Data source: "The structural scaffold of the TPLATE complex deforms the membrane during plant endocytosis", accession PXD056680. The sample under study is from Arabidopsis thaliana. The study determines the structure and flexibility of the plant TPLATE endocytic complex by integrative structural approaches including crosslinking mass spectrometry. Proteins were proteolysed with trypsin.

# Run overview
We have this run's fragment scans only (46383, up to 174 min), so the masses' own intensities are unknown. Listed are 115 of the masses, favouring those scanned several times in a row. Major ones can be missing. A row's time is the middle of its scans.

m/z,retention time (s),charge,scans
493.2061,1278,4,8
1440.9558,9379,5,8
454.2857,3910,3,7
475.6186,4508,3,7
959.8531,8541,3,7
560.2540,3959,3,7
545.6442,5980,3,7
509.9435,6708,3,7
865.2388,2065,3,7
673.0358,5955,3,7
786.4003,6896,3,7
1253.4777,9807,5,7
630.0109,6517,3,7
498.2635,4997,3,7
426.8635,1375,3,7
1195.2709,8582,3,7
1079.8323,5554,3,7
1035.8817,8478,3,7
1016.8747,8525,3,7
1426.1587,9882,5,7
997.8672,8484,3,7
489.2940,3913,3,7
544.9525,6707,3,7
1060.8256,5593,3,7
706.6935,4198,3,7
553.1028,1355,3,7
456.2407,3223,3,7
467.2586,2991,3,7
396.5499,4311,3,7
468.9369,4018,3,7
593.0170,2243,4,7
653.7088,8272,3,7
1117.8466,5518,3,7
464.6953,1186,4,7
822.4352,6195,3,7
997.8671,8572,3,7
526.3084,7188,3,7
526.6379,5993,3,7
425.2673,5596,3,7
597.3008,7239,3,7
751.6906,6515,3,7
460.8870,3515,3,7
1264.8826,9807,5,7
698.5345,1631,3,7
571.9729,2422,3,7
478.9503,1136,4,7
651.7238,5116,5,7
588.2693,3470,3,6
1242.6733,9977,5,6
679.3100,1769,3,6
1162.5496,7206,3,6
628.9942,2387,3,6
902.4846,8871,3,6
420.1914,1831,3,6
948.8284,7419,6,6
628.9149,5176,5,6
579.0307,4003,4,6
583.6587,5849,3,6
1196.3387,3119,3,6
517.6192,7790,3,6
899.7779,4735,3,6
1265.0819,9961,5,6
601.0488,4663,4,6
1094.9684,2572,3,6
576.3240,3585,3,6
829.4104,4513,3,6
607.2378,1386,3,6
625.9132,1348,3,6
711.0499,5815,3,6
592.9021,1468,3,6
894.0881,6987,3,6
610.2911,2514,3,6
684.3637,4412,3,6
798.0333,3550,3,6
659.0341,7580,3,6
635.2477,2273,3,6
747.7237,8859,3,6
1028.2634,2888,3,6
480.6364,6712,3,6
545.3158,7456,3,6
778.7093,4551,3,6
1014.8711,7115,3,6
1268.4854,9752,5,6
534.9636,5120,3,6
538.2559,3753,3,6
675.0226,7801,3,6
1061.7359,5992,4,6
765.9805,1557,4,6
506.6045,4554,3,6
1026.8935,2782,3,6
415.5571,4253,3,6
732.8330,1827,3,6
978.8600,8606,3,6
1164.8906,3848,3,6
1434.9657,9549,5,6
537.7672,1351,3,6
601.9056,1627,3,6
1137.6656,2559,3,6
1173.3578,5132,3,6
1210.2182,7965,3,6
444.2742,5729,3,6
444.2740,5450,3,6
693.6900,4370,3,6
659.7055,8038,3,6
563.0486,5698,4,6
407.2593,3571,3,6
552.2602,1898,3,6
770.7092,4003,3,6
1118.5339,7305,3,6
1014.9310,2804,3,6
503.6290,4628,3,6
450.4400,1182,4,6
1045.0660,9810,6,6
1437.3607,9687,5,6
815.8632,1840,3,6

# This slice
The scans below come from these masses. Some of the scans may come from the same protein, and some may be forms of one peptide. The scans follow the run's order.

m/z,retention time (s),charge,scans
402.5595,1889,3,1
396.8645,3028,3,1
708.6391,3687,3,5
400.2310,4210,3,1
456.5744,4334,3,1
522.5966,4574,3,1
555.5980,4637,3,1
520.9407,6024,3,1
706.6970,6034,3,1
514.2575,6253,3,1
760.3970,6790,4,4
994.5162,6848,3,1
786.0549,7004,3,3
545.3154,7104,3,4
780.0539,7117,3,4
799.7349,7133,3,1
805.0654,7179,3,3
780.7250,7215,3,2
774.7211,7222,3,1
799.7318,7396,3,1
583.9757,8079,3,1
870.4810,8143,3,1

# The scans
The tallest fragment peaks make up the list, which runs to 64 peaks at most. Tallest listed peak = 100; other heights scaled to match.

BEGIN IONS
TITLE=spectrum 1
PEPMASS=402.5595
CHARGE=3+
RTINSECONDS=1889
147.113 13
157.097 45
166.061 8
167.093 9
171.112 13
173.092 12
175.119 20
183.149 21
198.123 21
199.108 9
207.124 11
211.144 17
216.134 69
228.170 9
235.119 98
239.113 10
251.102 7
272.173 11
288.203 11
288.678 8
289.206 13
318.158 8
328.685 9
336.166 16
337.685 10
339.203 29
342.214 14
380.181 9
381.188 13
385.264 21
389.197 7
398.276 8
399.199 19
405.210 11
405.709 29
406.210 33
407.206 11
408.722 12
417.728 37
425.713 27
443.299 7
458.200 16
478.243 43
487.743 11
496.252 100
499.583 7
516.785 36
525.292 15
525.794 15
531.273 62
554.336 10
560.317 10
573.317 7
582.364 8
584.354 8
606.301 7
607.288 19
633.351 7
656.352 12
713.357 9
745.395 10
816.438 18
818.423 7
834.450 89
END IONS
ID: GVSKPLQPHTAA (confidence 90%)
Protein: Transducin/WD40 repeat-like superfamily protein (AN1_LOCUS15418, A0A654FHP1)
Peaks accounted for: 157.097 (b2); 173.092 (int(TA)); 183.149 (int(PL-CO)); 207.124 (int(PH-CO)); 211.144 (int(PL)); 216.134 (a3); 235.119 (int(PH)); 239.113 (int(HT)); 318.158 (int(PHT-H2O)); 336.166 (int(PHT)); 339.203 (int(PLQ)); 381.188 (y4-H2O); 399.199 (y4); 407.206 (int(PHTA)); 408.722 (y8-H2O^2); 417.728 (y8^2); 478.243 (y5-H2O); 496.252 (y5); 516.785 (y10-NH3^2); 525.292 (y10^2); 525.794 (y10^2 isotope); 573.317 (int(PLQPH)); 582.364 (b6); 606.301 (y6-H2O); 607.288 (y6-NH3); 816.438 (y8-H2O); 834.450 (y8)

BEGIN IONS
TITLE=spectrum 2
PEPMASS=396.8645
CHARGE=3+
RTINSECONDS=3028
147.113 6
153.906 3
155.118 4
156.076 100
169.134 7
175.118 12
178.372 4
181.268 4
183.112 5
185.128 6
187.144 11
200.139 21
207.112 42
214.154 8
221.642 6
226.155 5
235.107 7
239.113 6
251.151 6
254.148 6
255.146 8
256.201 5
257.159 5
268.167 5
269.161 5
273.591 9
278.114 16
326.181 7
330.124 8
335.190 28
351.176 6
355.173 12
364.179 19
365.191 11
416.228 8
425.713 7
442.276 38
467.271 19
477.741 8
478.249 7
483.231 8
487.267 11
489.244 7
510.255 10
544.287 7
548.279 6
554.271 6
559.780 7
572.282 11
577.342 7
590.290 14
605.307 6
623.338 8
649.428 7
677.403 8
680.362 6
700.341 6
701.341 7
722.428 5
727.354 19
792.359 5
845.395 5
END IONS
ID: AYNIHTYAVH (confidence 99%)
Protein: Transducin/WD40 repeat-like superfamily protein (AN1_LOCUS15418, A0A654FHP1)
Peaks accounted for: 156.076 (y1); 207.112 (a2); 235.107 (b2); 255.146 (y2); 326.181 (y3); 355.173 (y6-H2O^2); 364.179 (y6^2); 365.191 (int(NIH)); 477.741 (y8^2); 489.244 (y4); 572.282 (y5-H2O); 590.290 (y5); 700.341 (b6); 727.354 (y6); 845.395 (b7-H2O)

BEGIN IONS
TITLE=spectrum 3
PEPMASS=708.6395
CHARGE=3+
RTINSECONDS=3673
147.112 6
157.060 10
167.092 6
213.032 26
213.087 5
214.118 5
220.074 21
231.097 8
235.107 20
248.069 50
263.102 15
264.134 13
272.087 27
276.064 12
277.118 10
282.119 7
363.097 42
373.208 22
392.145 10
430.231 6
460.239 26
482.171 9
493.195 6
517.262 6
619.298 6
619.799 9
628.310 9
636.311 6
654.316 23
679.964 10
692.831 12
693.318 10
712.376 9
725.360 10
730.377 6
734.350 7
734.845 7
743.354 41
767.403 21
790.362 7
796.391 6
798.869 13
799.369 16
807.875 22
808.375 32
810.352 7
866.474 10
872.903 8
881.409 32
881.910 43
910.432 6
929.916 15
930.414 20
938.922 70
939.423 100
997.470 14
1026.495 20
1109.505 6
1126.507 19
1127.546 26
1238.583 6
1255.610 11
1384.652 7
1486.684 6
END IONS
ID: SC(+57.02)DFETEQTC(+57.02)VLH(+57.02)SPEK (confidence 70%)
Protein: Transducin/WD40 repeat-like superfamily protein (AN1_LOCUS15418, A0A654FHP1), if the peptide is right
Peaks accounted for: 147.112 (y1); 213.087 (int(ET-H2O)); 220.074 (a2); 231.097 (int(ET)); 235.107 (int(DF-CO)); 248.069 (b2); 263.102 (int(DF)); 276.064 (int(C(+57.02)D)); 277.118 (int(FE)); 282.119 (int(H(+57.02)S)); 363.097 (b3); 373.208 (y3); 392.145 (int(DFE)); 460.239 (y4); 493.195 (int(DFET)); 619.298 (y10-H2O^2); 619.799 (y10-NH3^2); 628.310 (y10^2); 636.311 (y5-H2O); 654.316 (y5); 692.831 (y11^2); 734.350 (y12-H2O^2); 734.845 (y12-NH3^2); 743.354 (y12^2); 767.403 (y6); 798.869 (y13-H2O^2); 799.369 (y13-H2O^2 isotope); 807.875 (y13^2); 808.375 (y13^2 isotope); 866.474 (y7); 872.903 (y14-NH3^2); 881.409 (y14^2); 881.910 (y14^2 isotope); 929.916 (y15-H2O^2); 930.414 (y15-NH3^2); 938.922 (y15^2); 939.423 (y15^2 isotope); 1026.495 (y8); 1127.546 (y9); 1238.583 (y10-NH3); 1255.610 (y10); 1384.652 (y11)

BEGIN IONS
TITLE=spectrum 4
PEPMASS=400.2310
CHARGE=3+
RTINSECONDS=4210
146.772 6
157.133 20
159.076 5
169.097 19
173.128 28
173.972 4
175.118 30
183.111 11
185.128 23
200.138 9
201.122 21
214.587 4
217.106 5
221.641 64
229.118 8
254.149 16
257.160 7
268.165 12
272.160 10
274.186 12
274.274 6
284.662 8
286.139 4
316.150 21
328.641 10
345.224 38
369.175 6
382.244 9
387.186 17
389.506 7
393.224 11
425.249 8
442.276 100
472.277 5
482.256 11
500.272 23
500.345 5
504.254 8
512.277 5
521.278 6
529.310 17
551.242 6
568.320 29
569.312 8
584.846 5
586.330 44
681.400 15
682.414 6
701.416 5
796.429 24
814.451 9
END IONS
ID: IASIDIGSPAVR (confidence 99%)
Protein: Transducin/WD40 repeat-like superfamily protein (AN1_LOCUS15418, A0A654FHP1)
Peaks accounted for: 157.133 (a2); 159.076 (int(AS)); 169.097 (int(PA)); 173.128 (int(SI-CO)); 175.118 (y1); 183.111 (int(SI-H2O)); 185.128 (b2); 201.122 (int(SI)); 221.641 (y4^2); 229.118 (int(ID)); 254.149 (b3-H2O); 257.160 (y2-NH3); 268.165 (int(PAV)); 272.160 (b3); 274.186 (y2); 284.662 (y6-H2O^2); 286.139 (int(DIG)); 316.150 (int(SID)); 345.224 (y3); 387.186 (int(ASID)); 425.249 (y4-NH3); 442.276 (y4); 472.277 (a5); 482.256 (b5-H2O); 500.272 (b5); 512.277 (y5-NH3); 529.310 (y5); 568.320 (y6-H2O); 586.330 (y6); 681.400 (y7-H2O); 796.429 (y8-H2O)

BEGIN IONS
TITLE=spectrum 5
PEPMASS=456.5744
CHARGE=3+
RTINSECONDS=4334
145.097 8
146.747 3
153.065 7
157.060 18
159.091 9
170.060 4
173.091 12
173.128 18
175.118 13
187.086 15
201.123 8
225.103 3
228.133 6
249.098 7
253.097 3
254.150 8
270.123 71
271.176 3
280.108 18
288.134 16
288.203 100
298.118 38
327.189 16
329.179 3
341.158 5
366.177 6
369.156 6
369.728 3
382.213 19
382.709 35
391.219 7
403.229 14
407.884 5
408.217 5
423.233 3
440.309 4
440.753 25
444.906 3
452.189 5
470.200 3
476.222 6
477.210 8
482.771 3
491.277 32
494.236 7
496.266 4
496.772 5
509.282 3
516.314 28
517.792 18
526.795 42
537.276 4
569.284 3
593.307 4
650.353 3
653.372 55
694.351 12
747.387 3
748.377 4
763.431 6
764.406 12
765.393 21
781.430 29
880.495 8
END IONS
ID: EWATVQHLDLR (confidence 99%)
Protein: Transducin/WD40 repeat-like superfamily protein (AN1_LOCUS15418, A0A654FHP1)
Peaks accounted for: 145.097 (int(AT-CO)); 159.091 (immonium W); 173.091 (int(AT)); 173.128 (int(TV-CO)); 175.118 (y1); 201.123 (int(TV)); 228.133 (int(VQ)); 271.176 (y2-NH3); 288.134 (a2); 288.203 (y2); 298.118 (b2-H2O); 327.189 (y5^2); 329.179 (int(TVQ)); 366.177 (int(HLD)); 369.156 (b3-H2O); 382.213 (y6-H2O^2); 382.709 (y6-NH3^2); 391.219 (y6^2); 403.229 (y3); 440.753 (y7^2); 470.200 (b4-H2O); 491.277 (y8^2); 494.236 (int(QHLD)); 516.314 (y4); 517.792 (y9-H2O^2); 526.795 (y9^2); 653.372 (y5); 764.406 (y6-NH3); 781.430 (y6); 880.495 (y7)

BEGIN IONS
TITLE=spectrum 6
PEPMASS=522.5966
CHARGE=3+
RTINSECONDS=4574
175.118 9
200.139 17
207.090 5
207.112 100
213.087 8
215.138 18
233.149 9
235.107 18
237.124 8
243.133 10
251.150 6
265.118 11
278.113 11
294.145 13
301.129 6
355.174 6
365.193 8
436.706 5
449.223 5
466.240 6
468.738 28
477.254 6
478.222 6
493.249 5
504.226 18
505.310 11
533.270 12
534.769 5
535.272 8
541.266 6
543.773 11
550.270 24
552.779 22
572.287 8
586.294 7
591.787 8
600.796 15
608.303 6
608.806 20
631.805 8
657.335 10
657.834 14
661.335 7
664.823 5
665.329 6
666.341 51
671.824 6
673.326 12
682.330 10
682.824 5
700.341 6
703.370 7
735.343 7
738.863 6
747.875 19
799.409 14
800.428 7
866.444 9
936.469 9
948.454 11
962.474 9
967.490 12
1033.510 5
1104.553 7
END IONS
Compared with scan 2, this peptide measures about 377.20 Da heavier. The peaks in common include scan 2's b2 and b6. Shifted by that mass: scan 2's y1 to 533.270 (y4 here), y3 to 703.370 (y6 here), y4 to 866.444 (y7 here), y5 to 967.490 (y8 here), y6 to 1104.553 (y9 here).
ID: AYNIHTYAVHYTL (confidence 99%)
Protein: Transducin/WD40 repeat-like superfamily protein (AN1_LOCUS15418, A0A654FHP1)
Peaks accounted for: 207.112 (a2); 215.138 (y2-H2O); 233.149 (y2); 235.107 (b2); 237.124 (int(TY-CO)); 251.150 (int(IH)); 265.118 (int(TY)); 278.113 (int(YN)); 301.129 (int(HY)); 365.193 (int(NIH)); 466.240 (int(NIHT)); 533.270 (y4); 543.773 (y9-H2O^2); 552.779 (y9^2); 657.335 (y11-H2O^2); 657.834 (y11-NH3^2); 666.341 (y11^2); 682.330 (b6-H2O); 700.341 (b6); 703.370 (y6); 738.863 (y12-H2O^2); 747.875 (y12^2); 866.444 (y7); 967.490 (y8); 1033.510 (b9); 1104.553 (y9)

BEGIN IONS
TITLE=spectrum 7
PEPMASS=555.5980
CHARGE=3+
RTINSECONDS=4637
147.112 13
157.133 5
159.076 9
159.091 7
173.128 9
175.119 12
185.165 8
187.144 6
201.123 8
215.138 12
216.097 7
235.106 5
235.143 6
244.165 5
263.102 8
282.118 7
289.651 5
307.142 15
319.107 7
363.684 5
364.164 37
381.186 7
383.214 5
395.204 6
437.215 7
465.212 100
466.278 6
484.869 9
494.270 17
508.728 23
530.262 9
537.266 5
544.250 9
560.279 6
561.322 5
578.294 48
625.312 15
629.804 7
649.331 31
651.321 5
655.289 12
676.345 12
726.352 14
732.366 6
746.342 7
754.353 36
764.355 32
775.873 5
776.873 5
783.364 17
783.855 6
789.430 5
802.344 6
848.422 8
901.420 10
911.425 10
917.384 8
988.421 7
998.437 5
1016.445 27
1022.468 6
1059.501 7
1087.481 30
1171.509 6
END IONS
ID: VGSHIMEFDALTGC(+57.02)K (confidence 99%)
Protein: Transducin/WD40 repeat-like superfamily protein (AN1_LOCUS15418, A0A654FHP1)
Peaks accounted for: 147.112 (y1); 159.076 (int(TG)); 187.144 (int(LT-CO)); 215.138 (int(LT)); 235.106 (int(FD-CO)); 263.102 (int(FD)); 282.118 (int(GSH)); 289.651 (y5^2); 307.142 (y2); 319.107 (int(TGC(+57.02))); 364.164 (y3); 381.186 (b4); 395.204 (int(GSHI)); 465.212 (y4); 466.278 (a5); 494.270 (b5); 508.728 (b9^2); 544.250 (b10^2); 560.279 (y5-H2O); 578.294 (y5); 625.312 (b6); 649.331 (y6); 726.352 (a7); 746.342 (y7-H2O); 754.353 (b7); 764.355 (y7); 901.420 (b8); 911.425 (y8); 998.437 (b9-H2O); 1016.445 (b9); 1087.481 (b10); 1171.509 (y10)

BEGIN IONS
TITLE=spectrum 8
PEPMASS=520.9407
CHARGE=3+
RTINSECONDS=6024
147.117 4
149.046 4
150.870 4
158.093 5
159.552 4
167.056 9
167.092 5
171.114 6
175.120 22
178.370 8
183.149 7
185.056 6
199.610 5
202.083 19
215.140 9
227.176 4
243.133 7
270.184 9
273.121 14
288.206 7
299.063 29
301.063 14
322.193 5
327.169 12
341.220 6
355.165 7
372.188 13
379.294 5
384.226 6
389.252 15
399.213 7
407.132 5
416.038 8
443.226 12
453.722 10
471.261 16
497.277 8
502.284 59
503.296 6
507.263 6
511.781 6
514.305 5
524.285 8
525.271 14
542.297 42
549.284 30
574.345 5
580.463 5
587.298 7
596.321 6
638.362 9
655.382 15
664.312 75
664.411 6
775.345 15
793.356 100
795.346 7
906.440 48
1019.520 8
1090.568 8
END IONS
ID: SNAVVAILEDC(+57.02)TIR (confidence 99%)
Protein: Transducin/WD40 repeat-like superfamily protein (AN1_LOCUS15418, A0A654FHP1)
Peaks accounted for: 158.093 (y1-NH3); 171.114 (int(AV)); 175.120 (y1); 185.056 (b2-NH3); 202.083 (b2); 215.140 (int(TI)); 227.176 (int(IL)); 243.133 (int(LE)); 270.184 (int(AVV)); 273.121 (b3); 288.206 (y2); 341.220 (int(AVVA)); 355.165 (b4-NH3); 372.188 (b4); 384.226 (int(NAVV)); 389.252 (y3); 453.722 (y7^2); 471.261 (b5); 514.305 (a6); 524.285 (b6-H2O); 525.271 (b6-NH3); 542.297 (b6); 549.284 (y4); 638.362 (b7-NH3); 655.382 (b7); 664.312 (y5); 775.345 (y6-H2O); 793.356 (y6); 906.440 (y7); 1019.520 (y8); 1090.568 (y9)

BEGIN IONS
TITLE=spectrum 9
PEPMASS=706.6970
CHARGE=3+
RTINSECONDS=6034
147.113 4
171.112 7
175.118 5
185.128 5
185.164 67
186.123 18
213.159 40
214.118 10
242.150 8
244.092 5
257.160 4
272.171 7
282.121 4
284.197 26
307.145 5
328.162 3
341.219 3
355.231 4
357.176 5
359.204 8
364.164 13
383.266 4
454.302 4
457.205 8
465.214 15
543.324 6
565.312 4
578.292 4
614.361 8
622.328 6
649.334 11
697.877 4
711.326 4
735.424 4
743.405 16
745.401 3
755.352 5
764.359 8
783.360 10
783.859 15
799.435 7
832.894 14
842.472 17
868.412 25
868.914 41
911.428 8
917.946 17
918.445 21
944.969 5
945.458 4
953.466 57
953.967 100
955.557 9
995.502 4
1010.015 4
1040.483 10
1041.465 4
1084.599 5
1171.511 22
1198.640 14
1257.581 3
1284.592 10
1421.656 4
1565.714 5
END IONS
Relative to scan 7, this peptide measures about 453.30 Da heavier. The peaks in common include that scan's y2, y3, y4, y5, y6, y7, y8 and y10.
ID: VIAVAVGSHIMEFDALTGC(+57.02)K (confidence 99%)
Protein: Transducin/WD40 repeat-like superfamily protein (AN1_LOCUS15418, A0A654FHP1)
Peaks accounted for: 147.113 (y1); 171.112 (int(AV)); 185.128 (int(IA)); 185.164 (a2); 213.159 (b2); 242.150 (int(AVA)); 282.121 (int(GSH)); 284.197 (b3); 307.145 (y2); 341.219 (int(AVAV)); 355.231 (int(IAVA)); 364.164 (y3); 383.266 (b4); 454.302 (b5); 465.214 (y4); 578.292 (y5); 649.334 (y6); 711.326 (y12^2); 764.359 (y7); 783.360 (y14^2); 783.859 (y14^2 isotope); 832.894 (y15^2); 868.412 (y16^2); 868.914 (y16^2 isotope); 911.428 (y8); 917.946 (y17^2); 918.445 (y17^2 isotope); 953.466 (y18^2); 953.967 (y18^2 isotope); 1010.015 (y19^2); 1040.483 (y9); 1171.511 (y10); 1284.592 (y11); 1421.656 (y12); 1565.714 (y14)

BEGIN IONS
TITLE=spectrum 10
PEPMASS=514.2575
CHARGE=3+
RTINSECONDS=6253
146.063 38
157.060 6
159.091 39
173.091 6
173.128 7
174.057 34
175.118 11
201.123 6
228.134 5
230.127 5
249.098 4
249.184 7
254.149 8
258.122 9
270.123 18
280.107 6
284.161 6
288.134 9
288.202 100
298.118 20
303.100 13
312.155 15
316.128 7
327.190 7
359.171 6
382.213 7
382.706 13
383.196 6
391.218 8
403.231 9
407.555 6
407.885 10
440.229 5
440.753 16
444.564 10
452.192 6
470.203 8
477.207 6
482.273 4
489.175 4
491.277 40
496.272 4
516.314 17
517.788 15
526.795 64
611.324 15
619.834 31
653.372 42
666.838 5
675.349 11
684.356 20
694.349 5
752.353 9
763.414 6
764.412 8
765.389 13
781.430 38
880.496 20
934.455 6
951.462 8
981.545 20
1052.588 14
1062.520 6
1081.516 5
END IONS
Compared with scan 5, this peptide measures about 173.05 Da heavier. The peaks in common include scan 5's y5, y5^2, y6, y6^2, y7, y7^2, y8^2 and y9^2.
ID: (+42.01)-MEWATVQHLDLR (confidence 99%)
Protein: Transducin/WD40 repeat-like superfamily protein (AN1_LOCUS15418, A0A654FHP1)
Peaks accounted for: 146.063 (a1); 159.091 (immonium W); 173.091 (int(AT)); 173.128 (int(TV-CO)); 174.057 (b1); 175.118 (y1); 201.123 (int(TV)); 228.134 (int(VQ)); 230.127 (int(WA-CO)); 258.122 (int(WA)); 288.134 (int(EW-CO)); 288.202 (y2); 298.118 (int(EW-H2O)); 303.100 (b2); 316.128 (int(EW)); 327.190 (y5^2); 359.171 (int(WAT)); 382.213 (y6-H2O^2); 382.706 (y6-NH3^2); 391.218 (y6^2); 403.231 (y3); 440.753 (y7^2); 482.273 (y8-H2O^2); 489.175 (b3); 491.277 (y8^2); 516.314 (y4); 517.788 (y9-H2O^2); 526.795 (y9^2); 611.324 (y10-NH3^2); 619.834 (y10^2); 653.372 (y5); 675.349 (y11-H2O^2); 684.356 (y11^2); 763.414 (y6-H2O); 781.430 (y6); 880.496 (y7); 981.545 (y8); 1052.588 (y9)

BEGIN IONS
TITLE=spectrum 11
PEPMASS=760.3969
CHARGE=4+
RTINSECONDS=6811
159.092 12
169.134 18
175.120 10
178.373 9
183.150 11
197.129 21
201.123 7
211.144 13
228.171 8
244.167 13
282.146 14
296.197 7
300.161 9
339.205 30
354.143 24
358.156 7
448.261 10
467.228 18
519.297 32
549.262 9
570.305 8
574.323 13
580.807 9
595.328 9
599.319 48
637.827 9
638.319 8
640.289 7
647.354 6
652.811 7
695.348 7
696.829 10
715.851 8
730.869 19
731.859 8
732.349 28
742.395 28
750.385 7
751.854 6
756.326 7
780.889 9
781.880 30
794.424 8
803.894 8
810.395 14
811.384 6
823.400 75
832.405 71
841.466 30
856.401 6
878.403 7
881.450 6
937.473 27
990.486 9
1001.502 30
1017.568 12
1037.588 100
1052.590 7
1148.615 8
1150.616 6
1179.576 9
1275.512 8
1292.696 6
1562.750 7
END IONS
ID: SEHISSDTEVH(+57.02)LAVTPLQPVVFFGFPK (confidence 60%); alternatively SEHISSDTE(+57.02)VHLAVTPLQPVVFFGFPK (confidence 15%)
The doubt is over which residue is modified.
Protein: Transducin/WD40 repeat-like superfamily protein (AN1_LOCUS15418, A0A654FHP1), if the peptide is right
Fragments explained for the first candidate: 169.134 (int(PV-CO)); 183.150 (int(PL-CO)); 197.129 (int(PV)); 201.123 (int(IS)); 211.144 (int(PL)); 244.167 (y2); 296.197 (int(PVV)); 339.205 (int(PLQ)); 354.143 (b3); 448.261 (y4); 467.228 (b4); 519.297 (y9^2); 595.328 (y5); 640.289 (b11^2); 696.829 (b12^2); 732.349 (b13^2); 742.395 (y6); 756.326 (b7); 781.880 (b14^2); 823.400 (b15-H2O^2); 832.405 (b15^2); 841.466 (y7); 937.473 (b17^2); 1001.502 (b18^2); 1037.588 (y9); 1148.615 (y10-NH3); 1562.750 (b14)

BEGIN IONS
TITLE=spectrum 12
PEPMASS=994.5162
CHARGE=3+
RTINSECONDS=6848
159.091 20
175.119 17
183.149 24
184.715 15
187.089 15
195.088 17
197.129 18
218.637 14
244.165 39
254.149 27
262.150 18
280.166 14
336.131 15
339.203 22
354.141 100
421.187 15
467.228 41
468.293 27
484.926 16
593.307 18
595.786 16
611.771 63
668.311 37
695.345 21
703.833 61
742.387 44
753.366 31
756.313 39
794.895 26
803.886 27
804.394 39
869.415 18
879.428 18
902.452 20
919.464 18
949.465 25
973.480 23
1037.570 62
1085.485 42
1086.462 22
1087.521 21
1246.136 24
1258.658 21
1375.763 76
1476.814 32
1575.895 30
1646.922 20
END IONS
ID: SEHISSDTEVHLAVTPLQPVVFFGFPK (confidence 90%)
Protein: Transducin/WD40 repeat-like superfamily protein (AN1_LOCUS15418, A0A654FHP1)
Peaks accounted for: 197.129 (int(PV)); 244.165 (y2); 336.131 (b3-H2O); 339.203 (int(PLQ)); 354.141 (b3); 467.228 (b4); 611.771 (b11^2); 668.311 (b12^2); 703.833 (b13^2); 742.387 (y6); 753.366 (b14^2); 756.313 (b7); 794.895 (b15-H2O^2); 803.886 (b15^2); 804.394 (b15^2 isotope); 1037.570 (y9); 1085.485 (b10); 1258.658 (b23-H2O^2); 1375.763 (y12); 1476.814 (y13); 1575.895 (y14); 1646.922 (y15)

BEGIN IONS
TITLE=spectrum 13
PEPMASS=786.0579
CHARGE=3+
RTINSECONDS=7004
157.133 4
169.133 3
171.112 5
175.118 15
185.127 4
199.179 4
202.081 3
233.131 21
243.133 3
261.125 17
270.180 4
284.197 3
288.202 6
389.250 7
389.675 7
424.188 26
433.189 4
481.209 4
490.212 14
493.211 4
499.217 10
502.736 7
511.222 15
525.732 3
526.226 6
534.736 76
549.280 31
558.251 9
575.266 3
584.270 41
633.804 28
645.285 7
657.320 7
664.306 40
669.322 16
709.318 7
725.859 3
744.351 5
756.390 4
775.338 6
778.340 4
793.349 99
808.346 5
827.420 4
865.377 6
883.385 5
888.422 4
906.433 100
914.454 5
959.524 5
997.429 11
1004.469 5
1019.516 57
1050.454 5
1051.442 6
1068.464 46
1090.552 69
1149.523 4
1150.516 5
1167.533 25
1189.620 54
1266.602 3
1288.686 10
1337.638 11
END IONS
Relative to scan 8, this peptide measures about 795.35 Da heavier. Shared peaks include scan 8's y2, y3, y4, y5, y6, y7, y8 and y9. Moved by the same mass: that scan's b2 to 997.429 (b9 here), b3 to 1068.464 (b10 here), b4 to 1167.533 (b11 here), b5 to 1266.602 (b12 here), b6 to 1337.638 (b13 here).
ID: M(+15.99)LYSPTSSNAVVAILEDC(+57.02)TIR (confidence 99%)
Protein: Transducin/WD40 repeat-like superfamily protein (AN1_LOCUS15418, A0A654FHP1)
Peaks accounted for: 157.133 (int(AI-CO)); 171.112 (int(AV)); 175.118 (y1); 185.127 (int(AI)); 202.081 (int(SN)); 233.131 (a2); 243.133 (int(LE)); 261.125 (b2); 270.180 (int(AVV)); 284.197 (int(VAI)); 288.202 (y2); 389.250 (y3); 424.188 (b3); 493.211 (b4-H2O); 511.222 (b4); 549.280 (y4); 558.251 (int(PTSSNA)); 664.306 (y5); 709.318 (b6); 775.338 (y6-H2O); 778.340 (b7-H2O); 793.349 (y6); 865.377 (b8-H2O); 883.385 (b8); 888.422 (y7-H2O); 906.433 (y7); 997.429 (b9); 1004.469 (b10-CH4SO); 1019.516 (y8); 1050.454 (b10-H2O); 1051.442 (b10-NH3); 1068.464 (b10); 1090.552 (y9); 1149.523 (b11-H2O); 1150.516 (b11-NH3); 1167.533 (b11); 1189.620 (y10); 1266.602 (b12); 1288.686 (y11); 1337.638 (b13)

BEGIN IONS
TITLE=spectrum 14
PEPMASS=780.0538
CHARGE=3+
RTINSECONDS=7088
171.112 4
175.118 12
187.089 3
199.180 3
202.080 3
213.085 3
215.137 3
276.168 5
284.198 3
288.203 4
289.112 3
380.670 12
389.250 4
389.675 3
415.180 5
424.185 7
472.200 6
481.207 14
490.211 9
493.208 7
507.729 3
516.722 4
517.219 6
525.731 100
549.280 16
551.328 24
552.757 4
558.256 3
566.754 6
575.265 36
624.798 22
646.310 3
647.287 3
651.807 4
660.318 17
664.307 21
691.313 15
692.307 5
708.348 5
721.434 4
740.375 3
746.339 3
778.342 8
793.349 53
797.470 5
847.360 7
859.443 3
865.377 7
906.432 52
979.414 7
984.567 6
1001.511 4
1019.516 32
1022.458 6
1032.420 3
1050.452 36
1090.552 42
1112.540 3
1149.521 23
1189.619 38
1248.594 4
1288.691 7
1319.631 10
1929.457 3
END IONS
ID: M(+15.99)LYS(-18.01)PTSSNAVVAILEDC(+57.02)TIR (confidence 40%); alternatively M(+15.99)LYSPT(-18.01)SSNAVVAILEDC(+57.02)TIR (confidence 20%); alternatively M(+15.99)LYSPTS(-18.01)SNAVVAILEDC(+57.02)TIR (confidence 20%); alternatively M(+15.99)LYSPTSS(-18.01)NAVVAILEDC(+57.02)TIR (confidence 5%)
The doubt is over which residue is modified.
Protein: Transducin/WD40 repeat-like superfamily protein (AN1_LOCUS15418, A0A654FHP1)
Fragments explained for the first candidate: 171.112 (int(AV)); 175.118 (y1); 202.080 (int(SN)); 215.137 (int(TI)); 284.198 (int(VAI)); 288.203 (y2); 289.112 (int(SSN)); 389.250 (y3); 424.185 (b3); 493.208 (b4); 549.280 (y4); 647.287 (y5-NH3); 664.307 (y5); 691.313 (b6); 778.342 (b7); 793.349 (y6); 847.360 (b8-H2O); 865.377 (b8); 906.432 (y7); 979.414 (b9); 1001.511 (y8-H2O); 1019.516 (y8); 1022.458 (a10); 1050.452 (b10); 1090.552 (y9); 1149.521 (b11); 1189.619 (y10); 1248.594 (b12); 1288.691 (y11); 1319.631 (b13)

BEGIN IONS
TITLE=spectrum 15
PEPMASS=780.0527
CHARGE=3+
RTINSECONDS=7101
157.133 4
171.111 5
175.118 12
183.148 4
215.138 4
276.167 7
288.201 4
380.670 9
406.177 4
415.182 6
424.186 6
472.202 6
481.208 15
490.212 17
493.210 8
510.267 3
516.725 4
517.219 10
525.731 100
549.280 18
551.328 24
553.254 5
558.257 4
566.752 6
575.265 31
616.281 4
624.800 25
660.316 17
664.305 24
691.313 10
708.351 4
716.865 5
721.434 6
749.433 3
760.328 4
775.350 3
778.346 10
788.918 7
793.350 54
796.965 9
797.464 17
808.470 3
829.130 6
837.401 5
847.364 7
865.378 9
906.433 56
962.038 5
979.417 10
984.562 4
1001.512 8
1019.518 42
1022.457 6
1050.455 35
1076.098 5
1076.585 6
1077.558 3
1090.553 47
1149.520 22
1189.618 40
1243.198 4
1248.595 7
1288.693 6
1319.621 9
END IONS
ID: M(+15.99)LYS(-18.01)PTSSNAVVAILEDC(+57.02)TIR (confidence 40%); alternatively M(+15.99)LYSPT(-18.01)SSNAVVAILEDC(+57.02)TIR (confidence 25%); alternatively M(+15.99)LYSPTS(-18.01)SNAVVAILEDC(+57.02)TIR (confidence 20%)
The doubt is over which residue is modified.
Protein: Transducin/WD40 repeat-like superfamily protein (AN1_LOCUS15418, A0A654FHP1)
Fragments explained for the first candidate: 171.111 (int(AV)); 175.118 (y1); 215.138 (int(TI)); 288.201 (y2); 406.177 (b3-H2O); 424.186 (b3); 493.210 (b4); 510.267 (y8^2); 549.280 (y4); 664.305 (y5); 691.313 (b6); 760.328 (b7-H2O); 778.346 (b7); 793.350 (y6); 847.364 (b8-H2O); 865.378 (b8); 906.433 (y7); 979.417 (b9); 1001.512 (y8-H2O); 1019.518 (y8); 1022.457 (a10); 1050.455 (b10); 1090.553 (y9); 1149.520 (b11); 1189.618 (y10); 1248.595 (b12); 1288.693 (y11); 1319.621 (b13)

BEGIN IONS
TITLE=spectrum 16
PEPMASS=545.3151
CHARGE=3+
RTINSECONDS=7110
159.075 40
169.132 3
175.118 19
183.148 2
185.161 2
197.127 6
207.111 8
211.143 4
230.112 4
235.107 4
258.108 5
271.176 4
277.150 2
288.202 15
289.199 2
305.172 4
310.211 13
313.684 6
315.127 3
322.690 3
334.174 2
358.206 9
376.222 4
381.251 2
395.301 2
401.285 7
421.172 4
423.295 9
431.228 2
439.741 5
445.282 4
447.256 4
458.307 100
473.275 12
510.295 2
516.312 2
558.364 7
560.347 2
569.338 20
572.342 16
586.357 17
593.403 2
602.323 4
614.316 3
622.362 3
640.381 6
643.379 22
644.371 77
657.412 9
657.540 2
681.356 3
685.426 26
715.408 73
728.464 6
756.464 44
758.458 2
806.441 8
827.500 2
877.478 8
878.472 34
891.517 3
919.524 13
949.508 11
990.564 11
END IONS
ID: LPVLYVAYAE(+57.02)GLIR (confidence 90%)
Protein: Transducin/WD40 repeat-like superfamily protein (AN1_LOCUS15418, A0A654FHP1)
Peaks accounted for: 169.132 (int(PV-CO)); 175.118 (y1); 183.148 (a2); 197.127 (int(PV)); 207.111 (int(AY-CO)); 211.143 (b2); 230.112 (int(AE(+57.02)-CO)); 235.107 (int(AY)); 258.108 (int(AE(+57.02))); 271.176 (y2-NH3); 288.202 (y2); 310.211 (b3); 313.684 (y5-H2O^2); 315.127 (int(AE(+57.02)G)); 322.690 (y5^2); 334.174 (int(YVA)); 358.206 (y6^2); 376.222 (int(VLY)); 395.301 (a4); 401.285 (y3); 421.172 (int(YAE(+57.02))); 423.295 (b4); 431.228 (y7-NH3^2); 439.741 (y7^2); 447.256 (int(LYVA)); 458.307 (y4); 473.275 (int(PVLY)); 558.364 (a5); 572.342 (int(PVLYV)); 586.357 (b5); 643.379 (int(PVLYVA)); 644.371 (y5); 685.426 (b6); 715.408 (y6); 728.464 (a7); 756.464 (b7); 878.472 (y7); 919.524 (b8); 949.508 (y8); 990.564 (b9)

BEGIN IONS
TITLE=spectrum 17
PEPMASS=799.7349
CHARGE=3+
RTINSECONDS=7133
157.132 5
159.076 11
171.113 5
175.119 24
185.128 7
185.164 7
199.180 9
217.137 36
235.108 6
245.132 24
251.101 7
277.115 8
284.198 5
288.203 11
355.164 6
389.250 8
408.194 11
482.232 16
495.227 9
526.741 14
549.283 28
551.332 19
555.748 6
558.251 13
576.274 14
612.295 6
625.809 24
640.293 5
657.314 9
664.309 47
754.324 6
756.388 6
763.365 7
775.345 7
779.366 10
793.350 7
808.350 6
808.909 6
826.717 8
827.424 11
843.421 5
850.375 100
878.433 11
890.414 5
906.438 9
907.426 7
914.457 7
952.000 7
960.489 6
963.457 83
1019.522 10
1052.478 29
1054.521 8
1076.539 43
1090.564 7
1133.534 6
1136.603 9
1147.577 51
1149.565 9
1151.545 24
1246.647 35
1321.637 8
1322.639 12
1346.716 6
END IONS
Against scan 13, this peptide measures about 41.03 Da heavier. Recurring here: that scan's y1, y2, y3, y4 and y5.
ID: MLYSPTSSNAVVAILE(+57.02)DC(+57.02)TIR (confidence 75%)
Protein: Transducin/WD40 repeat-like superfamily protein (AN1_LOCUS15418, A0A654FHP1), if the peptide is right
Peaks accounted for: 157.132 (int(AI-CO)); 171.113 (int(AV)); 175.119 (y1); 185.128 (int(AI)); 217.137 (a2); 245.132 (b2); 251.101 (int(YS)); 284.198 (int(VAI)); 288.203 (y2); 389.250 (y3); 408.194 (b3); 482.232 (y7^2); 495.227 (b4); 549.283 (y4); 558.251 (int(PTSSNA)); 664.309 (y5); 850.375 (y6); 963.457 (y7); 1052.478 (b10); 1076.539 (y8); 1133.534 (b11-H2O); 1147.577 (y9); 1151.545 (b11); 1246.647 (y10); 1321.637 (b13); 1322.639 (b13 isotope)

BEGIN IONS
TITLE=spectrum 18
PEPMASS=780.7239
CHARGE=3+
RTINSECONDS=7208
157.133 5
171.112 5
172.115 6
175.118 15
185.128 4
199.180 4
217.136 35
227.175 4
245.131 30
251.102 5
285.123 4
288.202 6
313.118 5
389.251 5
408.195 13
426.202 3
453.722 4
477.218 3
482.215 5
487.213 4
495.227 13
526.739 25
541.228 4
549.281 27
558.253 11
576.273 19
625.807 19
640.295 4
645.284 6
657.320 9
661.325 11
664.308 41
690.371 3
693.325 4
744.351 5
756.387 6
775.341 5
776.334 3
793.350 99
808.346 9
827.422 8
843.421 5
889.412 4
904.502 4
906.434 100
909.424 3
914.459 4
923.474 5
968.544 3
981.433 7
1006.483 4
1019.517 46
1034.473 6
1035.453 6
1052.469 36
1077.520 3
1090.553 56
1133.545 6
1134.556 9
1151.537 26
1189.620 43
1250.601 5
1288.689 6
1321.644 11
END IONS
Compared with scan 13, the neutral mass is about 16.00 Da lighter. The peaks in common include scan 13's y4, y5, y6, y7, y8, y9, y10 and y11. Shifted by that mass: scan 13's b2 to 245.131, b3 to 408.195, b4 to 495.227, b6 to 693.325, b9 to 981.433.
ID: MLYSPTSSNAVVAILEDC(+57.02)TIR (confidence 99%)
Protein: Transducin/WD40 repeat-like superfamily protein (AN1_LOCUS15418, A0A654FHP1)
Peaks accounted for: 157.133 (int(AI-CO)); 171.112 (int(AV)); 175.118 (y1); 185.128 (int(AI)); 199.180 (int(IL-CO)); 217.136 (a2); 227.175 (int(IL)); 245.131 (b2); 251.102 (int(YS)); 288.202 (y2); 389.251 (y3); 408.195 (b3); 453.722 (y7^2); 477.218 (b4-H2O); 487.213 (int(PTSSN)); 495.227 (b4); 549.281 (y4); 558.253 (int(PTSSNA)); 664.308 (y5); 693.325 (b6); 775.341 (y6-H2O); 793.350 (y6); 889.412 (y7-NH3); 906.434 (y7); 914.459 (y17-H2O^2); 923.474 (y17^2); 981.433 (b9); 1019.517 (y8); 1035.453 (b10-NH3); 1052.469 (b10); 1090.553 (y9); 1151.537 (b11); 1189.620 (y10); 1250.601 (b12); 1288.689 (y11); 1321.644 (b13)

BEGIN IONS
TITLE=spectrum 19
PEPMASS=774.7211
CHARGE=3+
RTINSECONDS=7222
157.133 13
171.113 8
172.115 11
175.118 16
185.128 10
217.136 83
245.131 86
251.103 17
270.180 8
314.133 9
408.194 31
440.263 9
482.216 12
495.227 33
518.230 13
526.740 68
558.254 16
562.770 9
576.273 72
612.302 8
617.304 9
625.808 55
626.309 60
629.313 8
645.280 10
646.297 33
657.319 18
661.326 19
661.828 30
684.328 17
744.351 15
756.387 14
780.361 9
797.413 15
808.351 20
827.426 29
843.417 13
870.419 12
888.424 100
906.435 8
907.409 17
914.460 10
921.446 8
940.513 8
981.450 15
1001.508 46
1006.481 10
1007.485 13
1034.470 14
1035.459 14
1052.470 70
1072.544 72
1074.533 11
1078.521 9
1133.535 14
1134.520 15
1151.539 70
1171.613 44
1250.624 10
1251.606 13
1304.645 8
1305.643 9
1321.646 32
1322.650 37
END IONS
Compared with scan 18, this peptide measures about 18.01 Da lighter. Shared peaks include that scan's b2, b3, b4, b10, b11, b13 and y1. Moved by the same mass: scan 18's y5 to 646.297, y7 to 888.424, y8 to 1001.508, y9 to 1072.544, y10 to 1171.613.
ID: MLYSPTSSNAVVAILED(-18.01)C(+57.02)TIR (confidence 70%); alternatively MLYSPTSSNAVVAILEDC(+57.02)T(-18.01)IR (confidence 20%)
The doubt is over which residue is modified.
Protein: Transducin/WD40 repeat-like superfamily protein (AN1_LOCUS15418, A0A654FHP1)
Fragments explained for the first candidate: 157.133 (int(AI-CO)); 171.113 (int(AV)); 175.118 (y1); 185.128 (int(AI)); 217.136 (a2); 245.131 (b2); 251.103 (int(YS)); 270.180 (int(AVV)); 408.194 (b3); 495.227 (b4); 558.254 (int(PTSSNA)); 646.297 (y5); 780.361 (b7); 870.419 (y7-H2O); 888.424 (y7); 914.460 (y17^2); 1001.508 (y8); 1052.470 (b10); 1072.544 (y9); 1133.535 (b11-H2O); 1134.520 (b11-NH3); 1151.539 (b11); 1171.613 (y10); 1321.646 (b13); 1322.650 (b13 isotope)

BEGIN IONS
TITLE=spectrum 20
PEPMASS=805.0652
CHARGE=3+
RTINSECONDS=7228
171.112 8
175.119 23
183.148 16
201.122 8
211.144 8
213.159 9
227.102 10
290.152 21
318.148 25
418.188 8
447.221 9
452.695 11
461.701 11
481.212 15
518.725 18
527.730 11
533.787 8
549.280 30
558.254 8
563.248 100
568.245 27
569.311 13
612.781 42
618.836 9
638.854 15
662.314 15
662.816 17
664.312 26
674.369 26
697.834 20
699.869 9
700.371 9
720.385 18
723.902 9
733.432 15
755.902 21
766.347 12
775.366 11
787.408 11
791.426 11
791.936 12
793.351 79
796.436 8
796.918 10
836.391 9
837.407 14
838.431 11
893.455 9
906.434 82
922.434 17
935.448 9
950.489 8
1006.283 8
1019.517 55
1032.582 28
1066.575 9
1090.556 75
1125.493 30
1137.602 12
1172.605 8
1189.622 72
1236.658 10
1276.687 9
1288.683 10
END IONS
ID: (+57.02)-M(+15.99)LYSPTSSNAVVAILEDC(+57.02)TIR (confidence 45%)
Protein: Transducin/WD40 repeat-like superfamily protein (AN1_LOCUS15418, A0A654FHP1), if the peptide is right
Peaks accounted for: 171.112 (int(AV)); 175.119 (y1); 290.152 (a2); 318.148 (b2); 481.212 (b3); 549.280 (y4); 558.254 (int(PTSSNA)); 568.245 (b4); 664.312 (y5); 766.347 (b6); 793.351 (y6); 906.434 (y7); 1019.517 (y8); 1090.556 (y9); 1125.493 (b10); 1172.605 (y10-NH3); 1189.622 (y10); 1288.683 (y11)

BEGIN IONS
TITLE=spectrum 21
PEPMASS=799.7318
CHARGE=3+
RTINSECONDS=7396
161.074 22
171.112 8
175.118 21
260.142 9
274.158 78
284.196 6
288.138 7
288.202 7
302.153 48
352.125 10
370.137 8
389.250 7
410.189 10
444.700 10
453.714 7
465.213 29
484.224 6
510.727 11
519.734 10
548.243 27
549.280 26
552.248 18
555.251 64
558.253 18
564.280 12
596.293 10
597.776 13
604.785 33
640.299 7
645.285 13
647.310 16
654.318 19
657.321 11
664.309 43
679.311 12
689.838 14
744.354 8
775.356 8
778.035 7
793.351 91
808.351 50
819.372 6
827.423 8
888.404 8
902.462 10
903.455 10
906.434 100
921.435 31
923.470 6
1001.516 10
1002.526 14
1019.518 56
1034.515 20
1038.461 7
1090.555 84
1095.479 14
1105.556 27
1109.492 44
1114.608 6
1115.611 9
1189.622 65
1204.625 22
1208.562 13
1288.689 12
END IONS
Against scan 18, the neutral mass is about 57.02 Da heavier. The peaks in common include that scan's y5, y6, y7, y8, y9, y10, y11 and y17^2. Shifted by that mass: scan 18's b2 to 302.153, b3 to 465.213, b4 to 552.248, b9 to 1038.461, b10 to 1109.492.
ID: M(+57.02)LYSPTSSNAVVAILEDC(+57.02)TIR (confidence 55%); alternatively (+57.02)-MLYSPTSSNAVVAILEDC(+57.02)TIR (confidence 10%)
The doubt is over which residue is modified.
Protein: Transducin/WD40 repeat-like superfamily protein (AN1_LOCUS15418, A0A654FHP1), if the peptide is right
Fragments explained for the first candidate: 161.074 (a1); 171.112 (int(AV)); 175.118 (y1); 274.158 (a2); 284.196 (int(VAI)); 288.202 (y2); 302.153 (b2); 389.250 (y3); 465.213 (b3); 549.280 (y4); 552.248 (b4); 558.253 (int(PTSSNA)); 664.309 (y5); 793.351 (y6); 819.372 (b7-H2O); 906.434 (y7); 923.470 (y17^2); 1001.516 (y8-H2O); 1019.518 (y8); 1038.461 (b9); 1090.555 (y9); 1109.492 (b10); 1189.622 (y10); 1208.562 (b11); 1288.689 (y11)

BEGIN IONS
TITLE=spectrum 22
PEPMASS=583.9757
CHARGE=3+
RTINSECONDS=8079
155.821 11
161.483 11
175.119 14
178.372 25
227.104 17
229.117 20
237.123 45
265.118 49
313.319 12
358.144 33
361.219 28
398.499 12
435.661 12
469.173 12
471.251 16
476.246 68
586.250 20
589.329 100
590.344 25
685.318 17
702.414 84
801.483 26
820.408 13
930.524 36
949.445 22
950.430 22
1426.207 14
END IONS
ID: TYVPEMVEVLIDSVR (confidence 99%)
Protein: Probable mitochondrial-processing peptidase subunit alpha-1, mitochondrial (MPPalpha1, Q9ZU25) (or a close relative)
Peaks accounted for: 175.119 (y1); 227.104 (int(PE)); 229.117 (int(VE)); 237.123 (a2); 265.118 (b2); 358.144 (int(PEM)); 361.219 (y3); 476.246 (y4); 586.250 (int(PEMVE)); 589.329 (y5); 685.318 (int(PEMVEV)); 702.414 (y6); 801.483 (y7); 930.524 (y8)

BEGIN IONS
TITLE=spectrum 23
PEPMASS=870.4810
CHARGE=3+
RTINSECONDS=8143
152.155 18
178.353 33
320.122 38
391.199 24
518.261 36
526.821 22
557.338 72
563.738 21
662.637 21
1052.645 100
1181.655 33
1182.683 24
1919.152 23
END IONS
ID: GFDVVIIDEAAQAVEPATLIPLATR (confidence 60%)
Protein: Probable helicase MAGATAMA 3 (MAA3, B6SFA4), if the peptide is right
Peaks accounted for: 320.122 (b3); 518.261 (b5); 526.821 (y10^2); 557.338 (y5); 1052.645 (y10)

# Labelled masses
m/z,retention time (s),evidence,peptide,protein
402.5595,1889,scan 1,GVSKPLQPHTAA,Transducin/WD40 repeat-like superfamily protein (A0A654FHP1)
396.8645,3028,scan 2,AYNIHTYAVH,Transducin/WD40 repeat-like superfamily protein (A0A654FHP1)
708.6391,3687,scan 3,SC(+57.02)DFETEQTC(+57.02)VLH(+57.02)SPEK (uncertain),"Transducin/WD40 repeat-like superfamily protein (A0A654FHP1), if the peptide is right"
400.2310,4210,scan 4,IASIDIGSPAVR,Transducin/WD40 repeat-like superfamily protein (A0A654FHP1)
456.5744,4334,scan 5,EWATVQHLDLR,Transducin/WD40 repeat-like superfamily protein (A0A654FHP1)
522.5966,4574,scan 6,AYNIHTYAVHYTL,Transducin/WD40 repeat-like superfamily protein (A0A654FHP1)
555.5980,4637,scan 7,VGSHIMEFDALTGC(+57.02)K,Transducin/WD40 repeat-like superfamily protein (A0A654FHP1)
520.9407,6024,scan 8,SNAVVAILEDC(+57.02)TIR,Transducin/WD40 repeat-like superfamily protein (A0A654FHP1)
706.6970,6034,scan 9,VIAVAVGSHIMEFDALTGC(+57.02)K,Transducin/WD40 repeat-like superfamily protein (A0A654FHP1)
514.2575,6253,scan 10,(+42.01)-MEWATVQHLDLR,Transducin/WD40 repeat-like superfamily protein (A0A654FHP1)
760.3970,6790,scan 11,SEHISSDTEVH(+57.02)LAVTPLQPVVFFGFPK (uncertain),"Transducin/WD40 repeat-like superfamily protein (A0A654FHP1), if the peptide is right"
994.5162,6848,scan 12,SEHISSDTEVHLAVTPLQPVVFFGFPK,Transducin/WD40 repeat-like superfamily protein (A0A654FHP1)
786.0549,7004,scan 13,M(+15.99)LYSPTSSNAVVAILEDC(+57.02)TIR,Transducin/WD40 repeat-like superfamily protein (A0A654FHP1)
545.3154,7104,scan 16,LPVLYVAYAE(+57.02)GLIR,Transducin/WD40 repeat-like superfamily protein (A0A654FHP1)
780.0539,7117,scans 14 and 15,M(+15.99)LYS(-18.01)PTSSNAVVAILEDC(+57.02)TIR (site uncertain),Transducin/WD40 repeat-like superfamily protein (A0A654FHP1)
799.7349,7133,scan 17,MLYSPTSSNAVVAILE(+57.02)DC(+57.02)TIR (uncertain),"Transducin/WD40 repeat-like superfamily protein (A0A654FHP1), if the peptide is right"
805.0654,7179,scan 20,(+57.02)-M(+15.99)LYSPTSSNAVVAILEDC(+57.02)TIR (only a guess),"Transducin/WD40 repeat-like superfamily protein (A0A654FHP1), if the peptide is right"
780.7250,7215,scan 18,MLYSPTSSNAVVAILEDC(+57.02)TIR,Transducin/WD40 repeat-like superfamily protein (A0A654FHP1)
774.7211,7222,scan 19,MLYSPTSSNAVVAILED(-18.01)C(+57.02)TIR (site uncertain),Transducin/WD40 repeat-like superfamily protein (A0A654FHP1)
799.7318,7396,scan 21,M(+57.02)LYSPTSSNAVVAILEDC(+57.02)TIR (uncertain),"Transducin/WD40 repeat-like superfamily protein (A0A654FHP1), if the peptide is right"
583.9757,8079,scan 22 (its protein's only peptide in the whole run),TYVPEMVEVLIDSVR,MPPalpha1 (or a close relative) (rests on one peptide)
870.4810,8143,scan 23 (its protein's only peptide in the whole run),GFDVVIIDEAAQAVEPATLIPLATR (uncertain),"MAA3, if the peptide is right (rests on one peptide)"

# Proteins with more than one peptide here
- Scans 1, 2, 4, 5, 6, 7, 8, 9, 10, 12, 13, 14, 15, 16, 18 and 19: 12 peptides of Transducin/WD40 repeat-like superfamily protein (AN1_LOCUS15418, A0A654FHP1). These scans cover residues 1-12, 17-28, 35-87, 106-132 and 168-194 of its 1584 residues. Scans 3, 11, 17, 20 and 21 may belong here too.